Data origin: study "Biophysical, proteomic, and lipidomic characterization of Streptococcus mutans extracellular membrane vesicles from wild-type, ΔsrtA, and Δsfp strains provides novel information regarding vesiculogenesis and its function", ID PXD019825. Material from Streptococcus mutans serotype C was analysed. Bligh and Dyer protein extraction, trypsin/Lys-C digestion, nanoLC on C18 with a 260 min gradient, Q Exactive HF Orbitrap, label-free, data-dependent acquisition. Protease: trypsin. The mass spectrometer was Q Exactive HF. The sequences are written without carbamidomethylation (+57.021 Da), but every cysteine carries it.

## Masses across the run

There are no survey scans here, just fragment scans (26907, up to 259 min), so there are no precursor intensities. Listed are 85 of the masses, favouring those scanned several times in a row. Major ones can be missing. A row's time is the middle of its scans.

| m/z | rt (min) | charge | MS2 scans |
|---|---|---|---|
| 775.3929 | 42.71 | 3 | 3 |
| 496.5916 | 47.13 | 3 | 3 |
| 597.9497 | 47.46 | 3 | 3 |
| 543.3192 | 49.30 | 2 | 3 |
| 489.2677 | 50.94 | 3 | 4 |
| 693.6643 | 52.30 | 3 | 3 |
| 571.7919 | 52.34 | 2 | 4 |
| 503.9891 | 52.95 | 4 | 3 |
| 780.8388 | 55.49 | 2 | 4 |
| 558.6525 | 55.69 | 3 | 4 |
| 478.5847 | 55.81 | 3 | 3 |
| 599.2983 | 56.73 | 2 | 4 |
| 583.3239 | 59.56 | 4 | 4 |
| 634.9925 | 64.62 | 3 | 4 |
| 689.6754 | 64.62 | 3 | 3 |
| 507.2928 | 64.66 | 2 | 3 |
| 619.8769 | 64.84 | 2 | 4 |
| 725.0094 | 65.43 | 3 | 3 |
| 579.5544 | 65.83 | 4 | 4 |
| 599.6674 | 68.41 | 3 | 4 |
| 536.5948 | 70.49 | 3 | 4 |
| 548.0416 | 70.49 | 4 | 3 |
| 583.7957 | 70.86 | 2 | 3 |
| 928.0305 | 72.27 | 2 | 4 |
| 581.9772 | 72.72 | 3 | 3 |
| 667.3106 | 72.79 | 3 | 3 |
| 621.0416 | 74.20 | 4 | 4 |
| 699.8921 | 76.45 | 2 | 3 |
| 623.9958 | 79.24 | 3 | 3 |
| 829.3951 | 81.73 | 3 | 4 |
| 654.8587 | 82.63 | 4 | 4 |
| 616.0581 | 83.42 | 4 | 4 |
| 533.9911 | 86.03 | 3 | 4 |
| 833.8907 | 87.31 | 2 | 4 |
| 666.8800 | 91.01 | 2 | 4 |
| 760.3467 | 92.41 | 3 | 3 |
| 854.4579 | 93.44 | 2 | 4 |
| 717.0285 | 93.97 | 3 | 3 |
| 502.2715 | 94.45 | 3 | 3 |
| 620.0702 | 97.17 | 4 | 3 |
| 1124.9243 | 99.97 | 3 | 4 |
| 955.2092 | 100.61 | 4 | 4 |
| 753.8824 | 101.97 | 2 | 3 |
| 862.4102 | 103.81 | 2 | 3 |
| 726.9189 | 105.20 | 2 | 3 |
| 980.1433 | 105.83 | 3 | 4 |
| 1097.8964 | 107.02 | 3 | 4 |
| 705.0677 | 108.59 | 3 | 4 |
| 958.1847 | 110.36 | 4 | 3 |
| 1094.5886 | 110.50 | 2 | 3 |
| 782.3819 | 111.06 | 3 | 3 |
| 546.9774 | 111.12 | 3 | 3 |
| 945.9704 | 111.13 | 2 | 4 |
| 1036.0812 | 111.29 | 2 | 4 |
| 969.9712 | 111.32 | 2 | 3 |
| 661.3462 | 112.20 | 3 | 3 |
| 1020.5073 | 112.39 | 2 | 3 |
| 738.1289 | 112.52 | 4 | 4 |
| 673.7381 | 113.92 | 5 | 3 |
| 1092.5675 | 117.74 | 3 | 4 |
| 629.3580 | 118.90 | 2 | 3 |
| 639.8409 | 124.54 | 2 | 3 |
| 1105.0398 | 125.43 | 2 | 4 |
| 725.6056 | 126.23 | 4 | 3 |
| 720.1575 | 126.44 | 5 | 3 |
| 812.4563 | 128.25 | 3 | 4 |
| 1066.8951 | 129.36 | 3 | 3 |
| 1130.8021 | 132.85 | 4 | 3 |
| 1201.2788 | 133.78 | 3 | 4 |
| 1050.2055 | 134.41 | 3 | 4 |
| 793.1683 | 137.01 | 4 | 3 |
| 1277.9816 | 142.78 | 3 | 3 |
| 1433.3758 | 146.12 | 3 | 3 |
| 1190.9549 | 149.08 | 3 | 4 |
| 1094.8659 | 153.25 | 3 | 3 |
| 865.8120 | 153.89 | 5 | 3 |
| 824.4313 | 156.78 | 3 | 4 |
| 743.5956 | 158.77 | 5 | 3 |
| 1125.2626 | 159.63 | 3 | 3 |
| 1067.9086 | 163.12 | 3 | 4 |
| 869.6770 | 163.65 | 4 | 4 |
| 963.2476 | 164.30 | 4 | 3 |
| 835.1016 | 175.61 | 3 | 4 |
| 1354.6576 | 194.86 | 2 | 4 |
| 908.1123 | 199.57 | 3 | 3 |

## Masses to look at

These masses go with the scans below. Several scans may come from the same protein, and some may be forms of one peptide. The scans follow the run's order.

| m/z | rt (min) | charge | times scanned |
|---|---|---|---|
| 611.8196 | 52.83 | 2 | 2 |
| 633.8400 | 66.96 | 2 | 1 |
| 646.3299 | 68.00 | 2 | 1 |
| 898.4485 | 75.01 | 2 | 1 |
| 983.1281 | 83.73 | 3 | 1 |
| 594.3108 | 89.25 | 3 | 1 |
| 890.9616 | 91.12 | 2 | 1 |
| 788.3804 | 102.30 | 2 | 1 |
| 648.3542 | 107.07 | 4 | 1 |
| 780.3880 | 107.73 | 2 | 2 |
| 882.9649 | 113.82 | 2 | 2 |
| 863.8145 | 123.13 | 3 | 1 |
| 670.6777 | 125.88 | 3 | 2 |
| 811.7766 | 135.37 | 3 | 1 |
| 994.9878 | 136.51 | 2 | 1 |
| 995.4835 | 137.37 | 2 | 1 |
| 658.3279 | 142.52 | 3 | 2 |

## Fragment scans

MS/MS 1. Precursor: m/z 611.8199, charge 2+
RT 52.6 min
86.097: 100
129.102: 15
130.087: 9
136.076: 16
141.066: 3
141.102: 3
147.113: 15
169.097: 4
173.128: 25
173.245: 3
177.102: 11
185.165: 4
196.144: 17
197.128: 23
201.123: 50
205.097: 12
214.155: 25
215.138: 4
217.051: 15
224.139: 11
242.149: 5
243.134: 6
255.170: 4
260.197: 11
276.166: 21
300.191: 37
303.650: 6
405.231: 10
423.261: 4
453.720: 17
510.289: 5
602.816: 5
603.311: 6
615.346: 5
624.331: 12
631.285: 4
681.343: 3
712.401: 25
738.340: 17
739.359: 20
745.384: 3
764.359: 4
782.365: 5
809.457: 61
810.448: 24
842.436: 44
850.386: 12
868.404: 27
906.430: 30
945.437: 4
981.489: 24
Best hit: QLLEDNSYLK - 99%
Protein: Phosphoenolpyruvate carboxylase (ppc, Q8DV10)
Annotated peaks: 86.097: imm(L/I), 129.102: y1-H2O, 130.087: y1-NH3, 136.076: imm(Y), 147.113: y1, 214.155: a2, 224.139: b2-H2O, 242.149: b2, 260.197: y2, 423.261: y3, 510.289: y4, 602.816: prec-H2O++, 603.311: prec-NH3++, 624.331: y5, 739.359: y6, 782.365: b7-H2O, 850.386: y7-H2O, 868.404: y7, 945.437: b8-H2O, 981.489: y8

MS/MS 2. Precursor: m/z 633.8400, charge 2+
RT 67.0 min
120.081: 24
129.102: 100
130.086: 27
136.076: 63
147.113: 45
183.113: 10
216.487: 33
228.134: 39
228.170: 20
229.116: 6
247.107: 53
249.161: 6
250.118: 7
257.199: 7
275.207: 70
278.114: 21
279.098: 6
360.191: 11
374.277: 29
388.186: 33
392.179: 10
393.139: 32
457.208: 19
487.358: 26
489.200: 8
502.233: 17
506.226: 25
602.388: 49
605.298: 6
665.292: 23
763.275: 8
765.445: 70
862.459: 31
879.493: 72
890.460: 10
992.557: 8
Best hit: [Gln->pyro-Glu]-QYLNYDIVKK - 99%
Protein: Phosphoenolpyruvate carboxylase (ppc, Q8DV10)
Annotated peaks: 129.102: y1-H2O, 130.086: y1-NH3, 136.076: imm(Y), 147.113: y1, 228.134: internal LN, 228.170: internal VK, 229.116: internal DI, 247.107: a2, 250.118: internal NY-CO, 257.199: y2-H2O, 275.207: y2, 278.114: internal NY, 279.098: internal YD, 360.191: a3, 374.277: y3, 388.186: b3, 392.179: internal YDI, 393.139: internal NYD, 487.358: y4, 502.233: b4, 506.226: internal LNYD, 602.388: y5, 665.292: b5, 765.445: y6, 862.459: y7-NH3, 879.493: y7

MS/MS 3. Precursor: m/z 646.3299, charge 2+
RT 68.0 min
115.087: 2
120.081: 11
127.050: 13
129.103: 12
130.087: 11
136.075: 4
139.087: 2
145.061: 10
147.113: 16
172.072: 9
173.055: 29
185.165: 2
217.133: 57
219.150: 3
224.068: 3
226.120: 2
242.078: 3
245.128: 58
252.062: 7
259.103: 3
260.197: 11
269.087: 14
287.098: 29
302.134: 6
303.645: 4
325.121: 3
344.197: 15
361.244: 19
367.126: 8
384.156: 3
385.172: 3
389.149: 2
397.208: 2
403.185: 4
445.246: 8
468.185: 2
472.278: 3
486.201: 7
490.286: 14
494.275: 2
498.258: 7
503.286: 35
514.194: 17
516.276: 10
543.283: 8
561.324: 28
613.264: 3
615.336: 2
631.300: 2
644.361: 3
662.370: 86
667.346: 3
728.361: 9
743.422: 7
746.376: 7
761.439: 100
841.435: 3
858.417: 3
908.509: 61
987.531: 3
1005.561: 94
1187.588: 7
Best hit: DGNPFVTAETLK - 99%
Protein: Phosphoenolpyruvate carboxylase (ppc, Q8DV10)
Annotated peaks: 120.081: imm(F), 129.103: y1-H2O, 130.087: y1-NH3, 145.061: a2, 147.113: y1, 172.072: internal GN, 173.055: b2, 217.133: internal PF-CO, 245.128: internal PF, 259.103: a3, 260.197: y2, 269.087: b3-H2O, 287.098: b3, 302.134: internal TAE, 344.197: internal PFV, 361.244: y3, 367.126: b4-NH3, 384.156: b4, 403.185: internal TAET, 445.246: internal PFVT, 472.278: y4-H2O, 490.286: y4, 494.275: y9-H2O++, 503.286: y9++, 514.194: b5-NH3, 561.324: y5, 613.264: b6-NH3, 644.361: y6-H2O, 662.370: y6, 743.422: y7-H2O, 761.439: y7, 908.509: y8, 1005.561: y9

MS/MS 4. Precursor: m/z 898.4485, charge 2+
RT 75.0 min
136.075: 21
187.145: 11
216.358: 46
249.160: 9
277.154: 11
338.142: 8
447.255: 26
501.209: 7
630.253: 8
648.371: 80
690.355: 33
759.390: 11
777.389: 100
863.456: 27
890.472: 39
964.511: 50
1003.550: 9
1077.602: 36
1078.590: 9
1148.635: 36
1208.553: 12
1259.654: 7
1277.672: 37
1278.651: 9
Best hit: GGGPSYEAITSQPFGSIK - 90%
Protein: Phosphoenolpyruvate carboxylase (ppc, Q8DV10)
Annotated peaks: 136.075: imm(Y), 338.142: b5-H2O, 501.209: b6-H2O, 630.253: b7-H2O, 648.371: y6, 863.456: y8, 964.511: y9, 1077.602: y10, 1148.635: y11, 1259.654: y12-H2O, 1277.672: y12

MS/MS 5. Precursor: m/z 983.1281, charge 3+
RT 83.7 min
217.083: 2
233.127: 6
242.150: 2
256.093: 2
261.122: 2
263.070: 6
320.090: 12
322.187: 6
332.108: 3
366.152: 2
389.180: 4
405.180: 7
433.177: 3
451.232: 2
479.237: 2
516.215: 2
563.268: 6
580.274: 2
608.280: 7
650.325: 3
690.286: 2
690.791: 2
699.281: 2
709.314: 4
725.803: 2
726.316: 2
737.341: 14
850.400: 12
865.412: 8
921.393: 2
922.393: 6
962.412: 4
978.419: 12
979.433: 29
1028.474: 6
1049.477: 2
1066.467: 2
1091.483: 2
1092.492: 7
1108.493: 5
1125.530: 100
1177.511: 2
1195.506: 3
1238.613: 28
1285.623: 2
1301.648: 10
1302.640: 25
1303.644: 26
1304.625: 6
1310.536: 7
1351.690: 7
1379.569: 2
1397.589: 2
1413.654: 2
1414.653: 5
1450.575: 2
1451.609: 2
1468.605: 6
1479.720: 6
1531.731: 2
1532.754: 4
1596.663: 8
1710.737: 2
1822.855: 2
Best hit: NNHLEELESEDSAQILPYQSAQEFR - 99%
Protein: Phosphoenolpyruvate carboxylase (ppc, Q8DV10)
Annotated peaks: 233.127: internal PY-CO, 242.150: internal QI, 261.122: internal PY, 322.187: y2, 332.108: internal SED, 366.152: b3, 389.180: internal PYQ, 451.232: y3, 479.237: b4, 563.268: y9++, 608.280: b5, 650.325: y5, 690.286: b12-H2O++, 690.791: b12-NH3++, 699.281: b12++, 725.803: b13-H2O++, 850.400: b7, 865.412: y7, 962.412: b8-NH3, 979.433: b8, 1028.474: y8, 1049.477: y18++, 1066.467: b9, 1108.493: y9-NH3, 1125.530: y9, 1177.511: b10-H2O, 1195.506: b10, 1238.613: y10, 1310.536: b11, 1351.690: y11, 1379.569: b12-H2O, 1397.589: b12, 1451.609: b13-NH3, 1468.605: b13, 1596.663: b14, 1822.855: b16

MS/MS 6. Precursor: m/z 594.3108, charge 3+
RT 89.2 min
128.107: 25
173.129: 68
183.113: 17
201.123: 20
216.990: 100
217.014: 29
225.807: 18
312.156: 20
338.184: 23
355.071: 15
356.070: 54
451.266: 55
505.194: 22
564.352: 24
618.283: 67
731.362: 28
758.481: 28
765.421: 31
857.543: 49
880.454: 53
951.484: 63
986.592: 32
Best hit: LIM[Oxidation]DEIVADSNLIYR - 99%
Protein: Phosphoenolpyruvate carboxylase (ppc, Q8DV10)
Annotated peaks: 338.184: y2, 451.266: y3, 505.194: internal IM[Oxidation]DE, 564.352: y4, 618.283: b5, 731.362: b6, 765.421: y6, 880.454: y7, 951.484: y8

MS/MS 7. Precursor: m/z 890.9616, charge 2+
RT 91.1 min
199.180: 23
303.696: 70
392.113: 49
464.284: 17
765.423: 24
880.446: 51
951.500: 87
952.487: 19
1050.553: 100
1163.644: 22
Same neutral mass as scan 6, at another charge, but 2 min later. The peaks in common include that scan's y6, y7 and y8.
Best hit: LIM[Oxidation]DEIVADSNLIYR - 90%
Protein: Phosphoenolpyruvate carboxylase (ppc, Q8DV10)
Annotated peaks: 199.180: a2, 392.113: internal M[Oxidation]DE, 765.423: y6, 880.446: y7, 951.500: y8, 1050.553: y9, 1163.644: y10

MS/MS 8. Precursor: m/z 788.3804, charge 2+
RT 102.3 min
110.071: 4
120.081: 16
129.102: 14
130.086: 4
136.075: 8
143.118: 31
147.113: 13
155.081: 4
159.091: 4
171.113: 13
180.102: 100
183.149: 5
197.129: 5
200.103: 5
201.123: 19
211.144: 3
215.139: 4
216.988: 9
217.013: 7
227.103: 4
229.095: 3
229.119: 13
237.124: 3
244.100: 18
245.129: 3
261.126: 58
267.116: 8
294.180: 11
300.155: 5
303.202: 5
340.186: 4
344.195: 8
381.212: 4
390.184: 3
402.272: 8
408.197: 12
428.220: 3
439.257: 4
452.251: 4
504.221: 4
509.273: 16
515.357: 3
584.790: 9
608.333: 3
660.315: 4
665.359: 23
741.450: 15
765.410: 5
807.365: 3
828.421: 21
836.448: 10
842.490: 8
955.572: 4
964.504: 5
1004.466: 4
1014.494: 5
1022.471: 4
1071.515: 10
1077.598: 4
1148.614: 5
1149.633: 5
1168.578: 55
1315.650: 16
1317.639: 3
Best hit: IM[Oxidation]FPGWYGVGSAFK - 90%
Protein: Phosphoenolpyruvate carboxylase (ppc, Q8DV10)
Annotated peaks: 120.081: imm(F), 129.102: y1-H2O, 130.086: y1-NH3, 136.075: imm(Y), 147.113: y1, 155.081: internal PG, 159.091: imm(W), 197.129: b2-CH4SO, 245.129: internal FP, 261.126: b2, 294.180: y2, 344.195: b3-CH4SO, 390.184: b3-H2O, 408.197: b3, 452.251: y4, 504.221: internal PGWY, 509.273: y5, 584.790: y11++, 608.333: y6, 660.315: internal PGWYGV, 665.359: y7, 828.421: y8, 1014.494: y9, 1071.515: y10, 1168.578: y11, 1315.650: y12

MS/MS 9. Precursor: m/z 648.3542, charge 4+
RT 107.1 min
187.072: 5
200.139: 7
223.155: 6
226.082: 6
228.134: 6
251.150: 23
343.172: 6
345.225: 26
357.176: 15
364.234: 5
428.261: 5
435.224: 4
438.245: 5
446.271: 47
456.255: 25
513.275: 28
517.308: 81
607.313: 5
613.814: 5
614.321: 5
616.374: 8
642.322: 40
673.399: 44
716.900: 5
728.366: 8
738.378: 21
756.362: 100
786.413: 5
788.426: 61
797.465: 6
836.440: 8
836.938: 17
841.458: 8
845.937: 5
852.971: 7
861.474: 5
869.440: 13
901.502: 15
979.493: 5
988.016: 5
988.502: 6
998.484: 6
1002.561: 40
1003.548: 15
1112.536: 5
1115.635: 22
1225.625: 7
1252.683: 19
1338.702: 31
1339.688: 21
Best hit: RGELGENLENLIHITIN[Deamidated]GVATGLR - 99%
Protein: Phosphoenolpyruvate carboxylase (ppc, Q8DV10)
Annotated peaks: 187.072: internal GE, 200.139: internal NL-CO, 223.155: internal IH-CO, 228.134: internal NL, 251.150: internal IH, 343.172: b3, 345.225: y3, 357.176: internal ENL, 364.234: internal LIH, 428.261: y4-H2O, 435.224: b8++, 438.245: b4-H2O, 446.271: y4, 456.255: b4, 513.275: b5, 517.308: y5, 614.321: a6, 616.374: y6, 642.322: b6, 673.399: y7, 728.366: a7, 738.378: b13++, 756.362: b7, 786.413: b14-NH3++, 788.426: y8, 836.440: b15-H2O++, 836.938: b15-NH3++, 852.971: y16-NH3++, 861.474: y16++, 869.440: b8, 901.502: y9, 979.493: b18-NH3++, 988.016: b18++, 998.484: b9, 1002.561: y10, 1112.536: b10, 1115.635: y11, 1225.625: b11, 1252.683: y12, 1338.702: b12

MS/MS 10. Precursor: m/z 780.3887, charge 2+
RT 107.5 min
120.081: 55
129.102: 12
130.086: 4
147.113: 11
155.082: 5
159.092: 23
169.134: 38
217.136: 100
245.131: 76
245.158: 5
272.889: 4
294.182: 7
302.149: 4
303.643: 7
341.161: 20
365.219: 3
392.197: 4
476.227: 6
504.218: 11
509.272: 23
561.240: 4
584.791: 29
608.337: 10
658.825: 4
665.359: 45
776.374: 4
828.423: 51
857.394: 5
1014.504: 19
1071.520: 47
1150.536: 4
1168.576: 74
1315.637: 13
Against scan 8, the neutral mass is about 15.98 Da lighter. Shared peaks include that scan's y6, y7, y8, y9, y10, y11, y11++ and y12.
Best hit: IMFPGWYGVGSAFK - 99%
Protein: Phosphoenolpyruvate carboxylase (ppc, Q8DV10)
Annotated peaks: 120.081: imm(F), 129.102: y1-H2O, 130.086: y1-NH3, 147.113: y1, 155.082: internal PG, 159.092: imm(W), 217.136: a2, 245.131: b2, 294.182: y2, 302.149: internal FPG, 341.161: internal PGW, 365.219: y3, 392.197: b3, 509.272: y5, 584.791: y11++, 608.337: y6, 665.359: y7, 828.423: y8, 1014.504: y9, 1071.520: y10, 1168.576: y11, 1315.637: y12

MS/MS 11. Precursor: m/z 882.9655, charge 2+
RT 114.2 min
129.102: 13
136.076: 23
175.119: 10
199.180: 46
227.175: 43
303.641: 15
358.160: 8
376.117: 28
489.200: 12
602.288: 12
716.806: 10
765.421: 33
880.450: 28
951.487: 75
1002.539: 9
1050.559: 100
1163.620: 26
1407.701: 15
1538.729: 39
Compared with scan 7, the neutral mass is about 15.99 Da lighter. Recurring here: that scan's y6, y7, y8, y9 and y10.
Best hit: LIMDEIVADSNLIYR - 99%
Protein: Phosphoenolpyruvate carboxylase (ppc, Q8DV10)
Annotated peaks: 136.076: imm(Y), 175.119: y1, 199.180: a2, 227.175: b2, 358.160: internal DEI, 376.117: internal MDE, 489.200: internal IMDE, 602.288: b5, 765.421: y6, 880.450: y7, 951.487: y8, 1050.559: y9, 1163.620: y10, 1407.701: y12, 1538.729: y13

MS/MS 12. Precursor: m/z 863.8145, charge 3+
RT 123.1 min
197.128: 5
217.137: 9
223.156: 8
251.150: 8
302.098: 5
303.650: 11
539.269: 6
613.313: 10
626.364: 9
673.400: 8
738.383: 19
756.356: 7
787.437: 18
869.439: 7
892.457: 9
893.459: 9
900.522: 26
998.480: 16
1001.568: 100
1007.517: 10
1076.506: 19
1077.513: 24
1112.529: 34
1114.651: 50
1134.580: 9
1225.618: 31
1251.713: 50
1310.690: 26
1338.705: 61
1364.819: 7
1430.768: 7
Compared with scan 9, this peptide measures about 0.97 Da lighter. The peaks in common include that scan's b7, b8, b9, b10, b11, b12, b13++ and y7. Shifted by that mass: that scan's y9 to 900.522, y11 to 1114.651, y12 to 1251.713.
Best hit: RGELGENLENLIHITINGVATGLR - 90%
Protein: Phosphoenolpyruvate carboxylase (ppc, Q8DV10)
Annotated peaks: 223.156: internal IH-CO, 251.150: internal IH, 613.313: b11++, 626.364: y12++, 673.400: y7, 738.383: b13++, 756.356: b7, 787.437: y8, 869.439: b8, 900.522: y9, 998.480: b9, 1001.568: y10, 1112.529: b10, 1114.651: y11, 1225.618: b11, 1251.713: y12, 1338.705: b12, 1364.819: y13

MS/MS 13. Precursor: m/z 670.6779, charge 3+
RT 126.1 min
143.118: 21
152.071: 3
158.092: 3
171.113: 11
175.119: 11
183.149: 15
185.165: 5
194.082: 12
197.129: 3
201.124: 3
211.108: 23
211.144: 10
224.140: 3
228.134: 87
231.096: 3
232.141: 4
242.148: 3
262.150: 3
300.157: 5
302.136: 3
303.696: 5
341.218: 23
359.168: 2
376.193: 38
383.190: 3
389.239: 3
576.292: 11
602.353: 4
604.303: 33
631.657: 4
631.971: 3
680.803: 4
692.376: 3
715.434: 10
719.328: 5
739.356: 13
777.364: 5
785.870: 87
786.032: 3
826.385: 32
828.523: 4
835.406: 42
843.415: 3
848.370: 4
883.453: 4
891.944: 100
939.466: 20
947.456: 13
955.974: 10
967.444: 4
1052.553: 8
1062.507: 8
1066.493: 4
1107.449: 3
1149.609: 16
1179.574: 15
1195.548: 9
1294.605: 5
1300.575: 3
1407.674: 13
Best hit: VQIVPLFETIEDLDNSR plus a sodium ion in place of a proton (+21.982 Da), site not determined - 90%
Protein: Phosphoenolpyruvate carboxylase (ppc, Q8DV10)
Annotated peaks: 158.092: y1-NH3, 175.119: y1, 183.149: internal PL-CO, 197.129: internal VP, 211.108: b2-NH3, 211.144: internal PL, 228.134: b2, 242.148: internal QI, 262.150: y2, 341.218: b3, 359.168: y3-NH3, 376.193: y3, 604.303: y5, 680.803: y11++, 719.328: y6, 777.364: y13-NH3++, 785.870: y13++, 835.406: y14++, 848.370: y7, 891.944: y15++, 947.456: y16-NH3++, 955.974: y16++, 1062.507: y9

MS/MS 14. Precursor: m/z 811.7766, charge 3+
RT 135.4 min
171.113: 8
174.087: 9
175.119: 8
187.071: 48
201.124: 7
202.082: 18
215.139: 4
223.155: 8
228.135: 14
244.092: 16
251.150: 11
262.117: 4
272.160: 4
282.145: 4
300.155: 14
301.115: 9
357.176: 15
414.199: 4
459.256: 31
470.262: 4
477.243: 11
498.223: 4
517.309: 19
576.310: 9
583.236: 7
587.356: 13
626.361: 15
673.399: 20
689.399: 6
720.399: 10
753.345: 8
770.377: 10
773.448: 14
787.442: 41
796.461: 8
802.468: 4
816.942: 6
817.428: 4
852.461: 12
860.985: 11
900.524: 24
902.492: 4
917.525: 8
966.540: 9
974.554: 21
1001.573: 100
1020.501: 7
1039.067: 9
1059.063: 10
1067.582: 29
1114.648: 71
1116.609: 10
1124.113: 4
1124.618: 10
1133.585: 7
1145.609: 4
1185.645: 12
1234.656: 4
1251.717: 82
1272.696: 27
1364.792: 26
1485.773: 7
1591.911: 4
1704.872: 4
Relative to scan 12, this peptide measures about 156.11 Da lighter. Recurring here: scan 12's y7, y8, y9, y10, y11, y12, y12++ and y13.
Best hit: GELGENLENLIHITINGVATGLR - 99%
Protein: Phosphoenolpyruvate carboxylase (ppc, Q8DV10)
Annotated peaks: 171.113: internal LG, 175.119: y1, 187.071: b2, 215.139: internal IT, 223.155: internal IH-CO, 228.135: internal NL, 244.092: internal EN, 251.150: internal IH, 272.160: a3, 282.145: b3-H2O, 300.155: b3, 301.115: internal GEN, 357.176: b4, 414.199: internal LGEN, 470.262: internal LENL, 517.309: y5, 583.236: b6-NH3, 626.361: y12++, 673.399: y7, 787.442: y8, 796.461: y15++, 860.985: y16++, 900.524: y9, 917.525: y17++, 974.554: y18++, 1001.573: y10, 1039.067: y19++, 1059.063: y20-NH3++, 1067.582: y20++, 1114.648: y11, 1124.113: y21++, 1124.618: y21++ isotope, 1251.717: y12, 1364.792: y13, 1591.911: y15

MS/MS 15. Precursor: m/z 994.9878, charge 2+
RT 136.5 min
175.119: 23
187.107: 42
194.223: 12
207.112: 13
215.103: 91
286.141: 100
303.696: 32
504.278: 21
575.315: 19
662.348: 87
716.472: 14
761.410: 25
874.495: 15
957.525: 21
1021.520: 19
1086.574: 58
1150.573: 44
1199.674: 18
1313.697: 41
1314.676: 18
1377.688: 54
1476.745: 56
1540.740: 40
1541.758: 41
Best hit: DVAYYNLEM[Oxidation]LVSATLDR - 99%
Protein: Phosphoenolpyruvate carboxylase (ppc, Q8DV10)
Annotated peaks: 175.119: y1, 187.107: a2, 215.103: b2, 286.141: b3, 504.278: y4, 575.315: y5, 662.348: y6, 761.410: y7, 874.495: y8, 1021.520: y9, 1086.574: y10-CH4SO, 1150.573: y10, 1313.697: y12-CH4SO, 1377.688: y12, 1540.740: y13

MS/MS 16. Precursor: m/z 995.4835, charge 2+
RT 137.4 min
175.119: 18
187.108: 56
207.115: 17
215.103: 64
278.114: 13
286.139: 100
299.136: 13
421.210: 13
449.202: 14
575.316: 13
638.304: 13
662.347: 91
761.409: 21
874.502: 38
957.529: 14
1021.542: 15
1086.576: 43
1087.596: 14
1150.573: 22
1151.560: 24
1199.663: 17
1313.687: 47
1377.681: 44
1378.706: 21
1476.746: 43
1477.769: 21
Best hit: DVAYYNLEM[Oxidation]LVSATLDR at M+1 - 95%
Protein: Phosphoenolpyruvate carboxylase (ppc, Q8DV10)
Annotated peaks: 175.119: y1, 187.108: a2, 215.103: b2, 278.114: internal YN, 286.139: b3, 421.210: a4, 449.202: b4, 575.316: y5, 662.347: y6, 761.409: y7, 874.502: y8, 957.529: y9-CH4SO, 1021.542: y9, 1086.576: y10-CH4SO, 1150.573: y10, 1199.663: y11-CH4SO, 1377.681: y12

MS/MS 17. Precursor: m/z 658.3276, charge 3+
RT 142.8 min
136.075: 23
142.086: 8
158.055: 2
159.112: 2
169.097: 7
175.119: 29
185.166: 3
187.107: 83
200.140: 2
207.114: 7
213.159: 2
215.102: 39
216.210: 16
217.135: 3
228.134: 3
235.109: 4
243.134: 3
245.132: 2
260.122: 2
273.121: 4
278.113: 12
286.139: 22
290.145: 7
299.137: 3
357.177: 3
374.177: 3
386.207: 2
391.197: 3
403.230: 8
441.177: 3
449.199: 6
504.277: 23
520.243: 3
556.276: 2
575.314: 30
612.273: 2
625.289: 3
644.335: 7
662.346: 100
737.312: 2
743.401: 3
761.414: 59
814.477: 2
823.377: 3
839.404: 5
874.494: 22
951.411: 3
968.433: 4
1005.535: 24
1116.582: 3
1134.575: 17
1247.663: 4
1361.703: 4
Compared with scan 15, this peptide measures about 16.00 Da lighter. Shared peaks include scan 15's b2, b3, y1, y4, y5, y6, y7 and y8. Shifted by that mass: that scan's y9 to 1005.535, y10 to 1134.575, y12 to 1361.703.
Best hit: DVAYYNLEMLVSATLDR - 99%
Protein: Phosphoenolpyruvate carboxylase (ppc, Q8DV10)
Annotated peaks: 136.075: imm(Y), 175.119: y1, 185.166: internal LV-CO, 187.107: a2, 200.140: internal NL-CO, 207.114: internal AY-CO, 213.159: internal LV, 215.102: b2, 217.135: internal ML-CO, 228.134: internal NL, 235.109: internal AY, 243.134: internal LE, 245.132: internal ML, 260.122: internal SAT, 273.121: y2-NH3, 278.113: internal YN, 286.139: b3, 290.145: y2, 357.177: internal NLE, 374.177: internal LEM, 391.197: internal YNL, 403.230: y3, 441.177: internal YYN, 449.199: b4, 504.277: y4, 520.243: internal YNLE, 575.314: y5, 644.335: y6-H2O, 662.346: y6, 743.401: y7-H2O, 761.414: y7, 874.494: y8, 951.411: b8-NH3, 968.433: b8, 1005.535: y9, 1134.575: y10, 1247.663: y11, 1361.703: y12

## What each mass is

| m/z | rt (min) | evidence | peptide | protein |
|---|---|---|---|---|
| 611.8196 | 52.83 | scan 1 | QLLEDNSYLK | ppc |
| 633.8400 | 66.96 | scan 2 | [Gln->pyro-Glu]-QYLNYDIVKK | ppc |
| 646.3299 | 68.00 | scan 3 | DGNPFVTAETLK | ppc |
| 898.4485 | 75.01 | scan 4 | GGGPSYEAITSQPFGSIK | ppc |
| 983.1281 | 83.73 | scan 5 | NNHLEELESEDSAQILPYQSAQEFR | ppc |
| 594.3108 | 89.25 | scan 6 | LIM[Oxidation]DEIVADSNLIYR | ppc |
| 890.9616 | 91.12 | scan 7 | LIM[Oxidation]DEIVADSNLIYR | ppc |
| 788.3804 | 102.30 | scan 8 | IM[Oxidation]FPGWYGVGSAFK | ppc |
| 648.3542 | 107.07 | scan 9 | RGELGENLENLIHITIN[Deamidated]GVATGLR | ppc |
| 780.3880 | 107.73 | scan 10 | IMFPGWYGVGSAFK | ppc |
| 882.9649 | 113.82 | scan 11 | LIMDEIVADSNLIYR | ppc |
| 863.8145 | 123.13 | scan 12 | RGELGENLENLIHITINGVATGLR | ppc |
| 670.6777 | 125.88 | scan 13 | VQIVPLFETIEDLDNSR with a sodium ion in place of a proton (+21.982 Da); the site is not settled | ppc |
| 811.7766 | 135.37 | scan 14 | GELGENLENLIHITINGVATGLR | ppc |
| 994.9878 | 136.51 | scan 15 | DVAYYNLEM[Oxidation]LVSATLDR | ppc |
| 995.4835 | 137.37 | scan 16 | DVAYYNLEM[Oxidation]LVSATLDR at M+1 | ppc |
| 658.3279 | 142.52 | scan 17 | DVAYYNLEMLVSATLDR | ppc |

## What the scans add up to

- Scans 1, 2, 3, 4, 5, 6, 7, 8, 9, 10, 11, 12, 13, 14, 15, 16 and 17: 11 peptides of Phosphoenolpyruvate carboxylase (ppc, Q8DV10). These scans cover residues 252-263, 340-364, 520-536, 541-550, 612-629, 649-665, 682-696, 753-766, 846-855 and 881-904 of its 907 residues.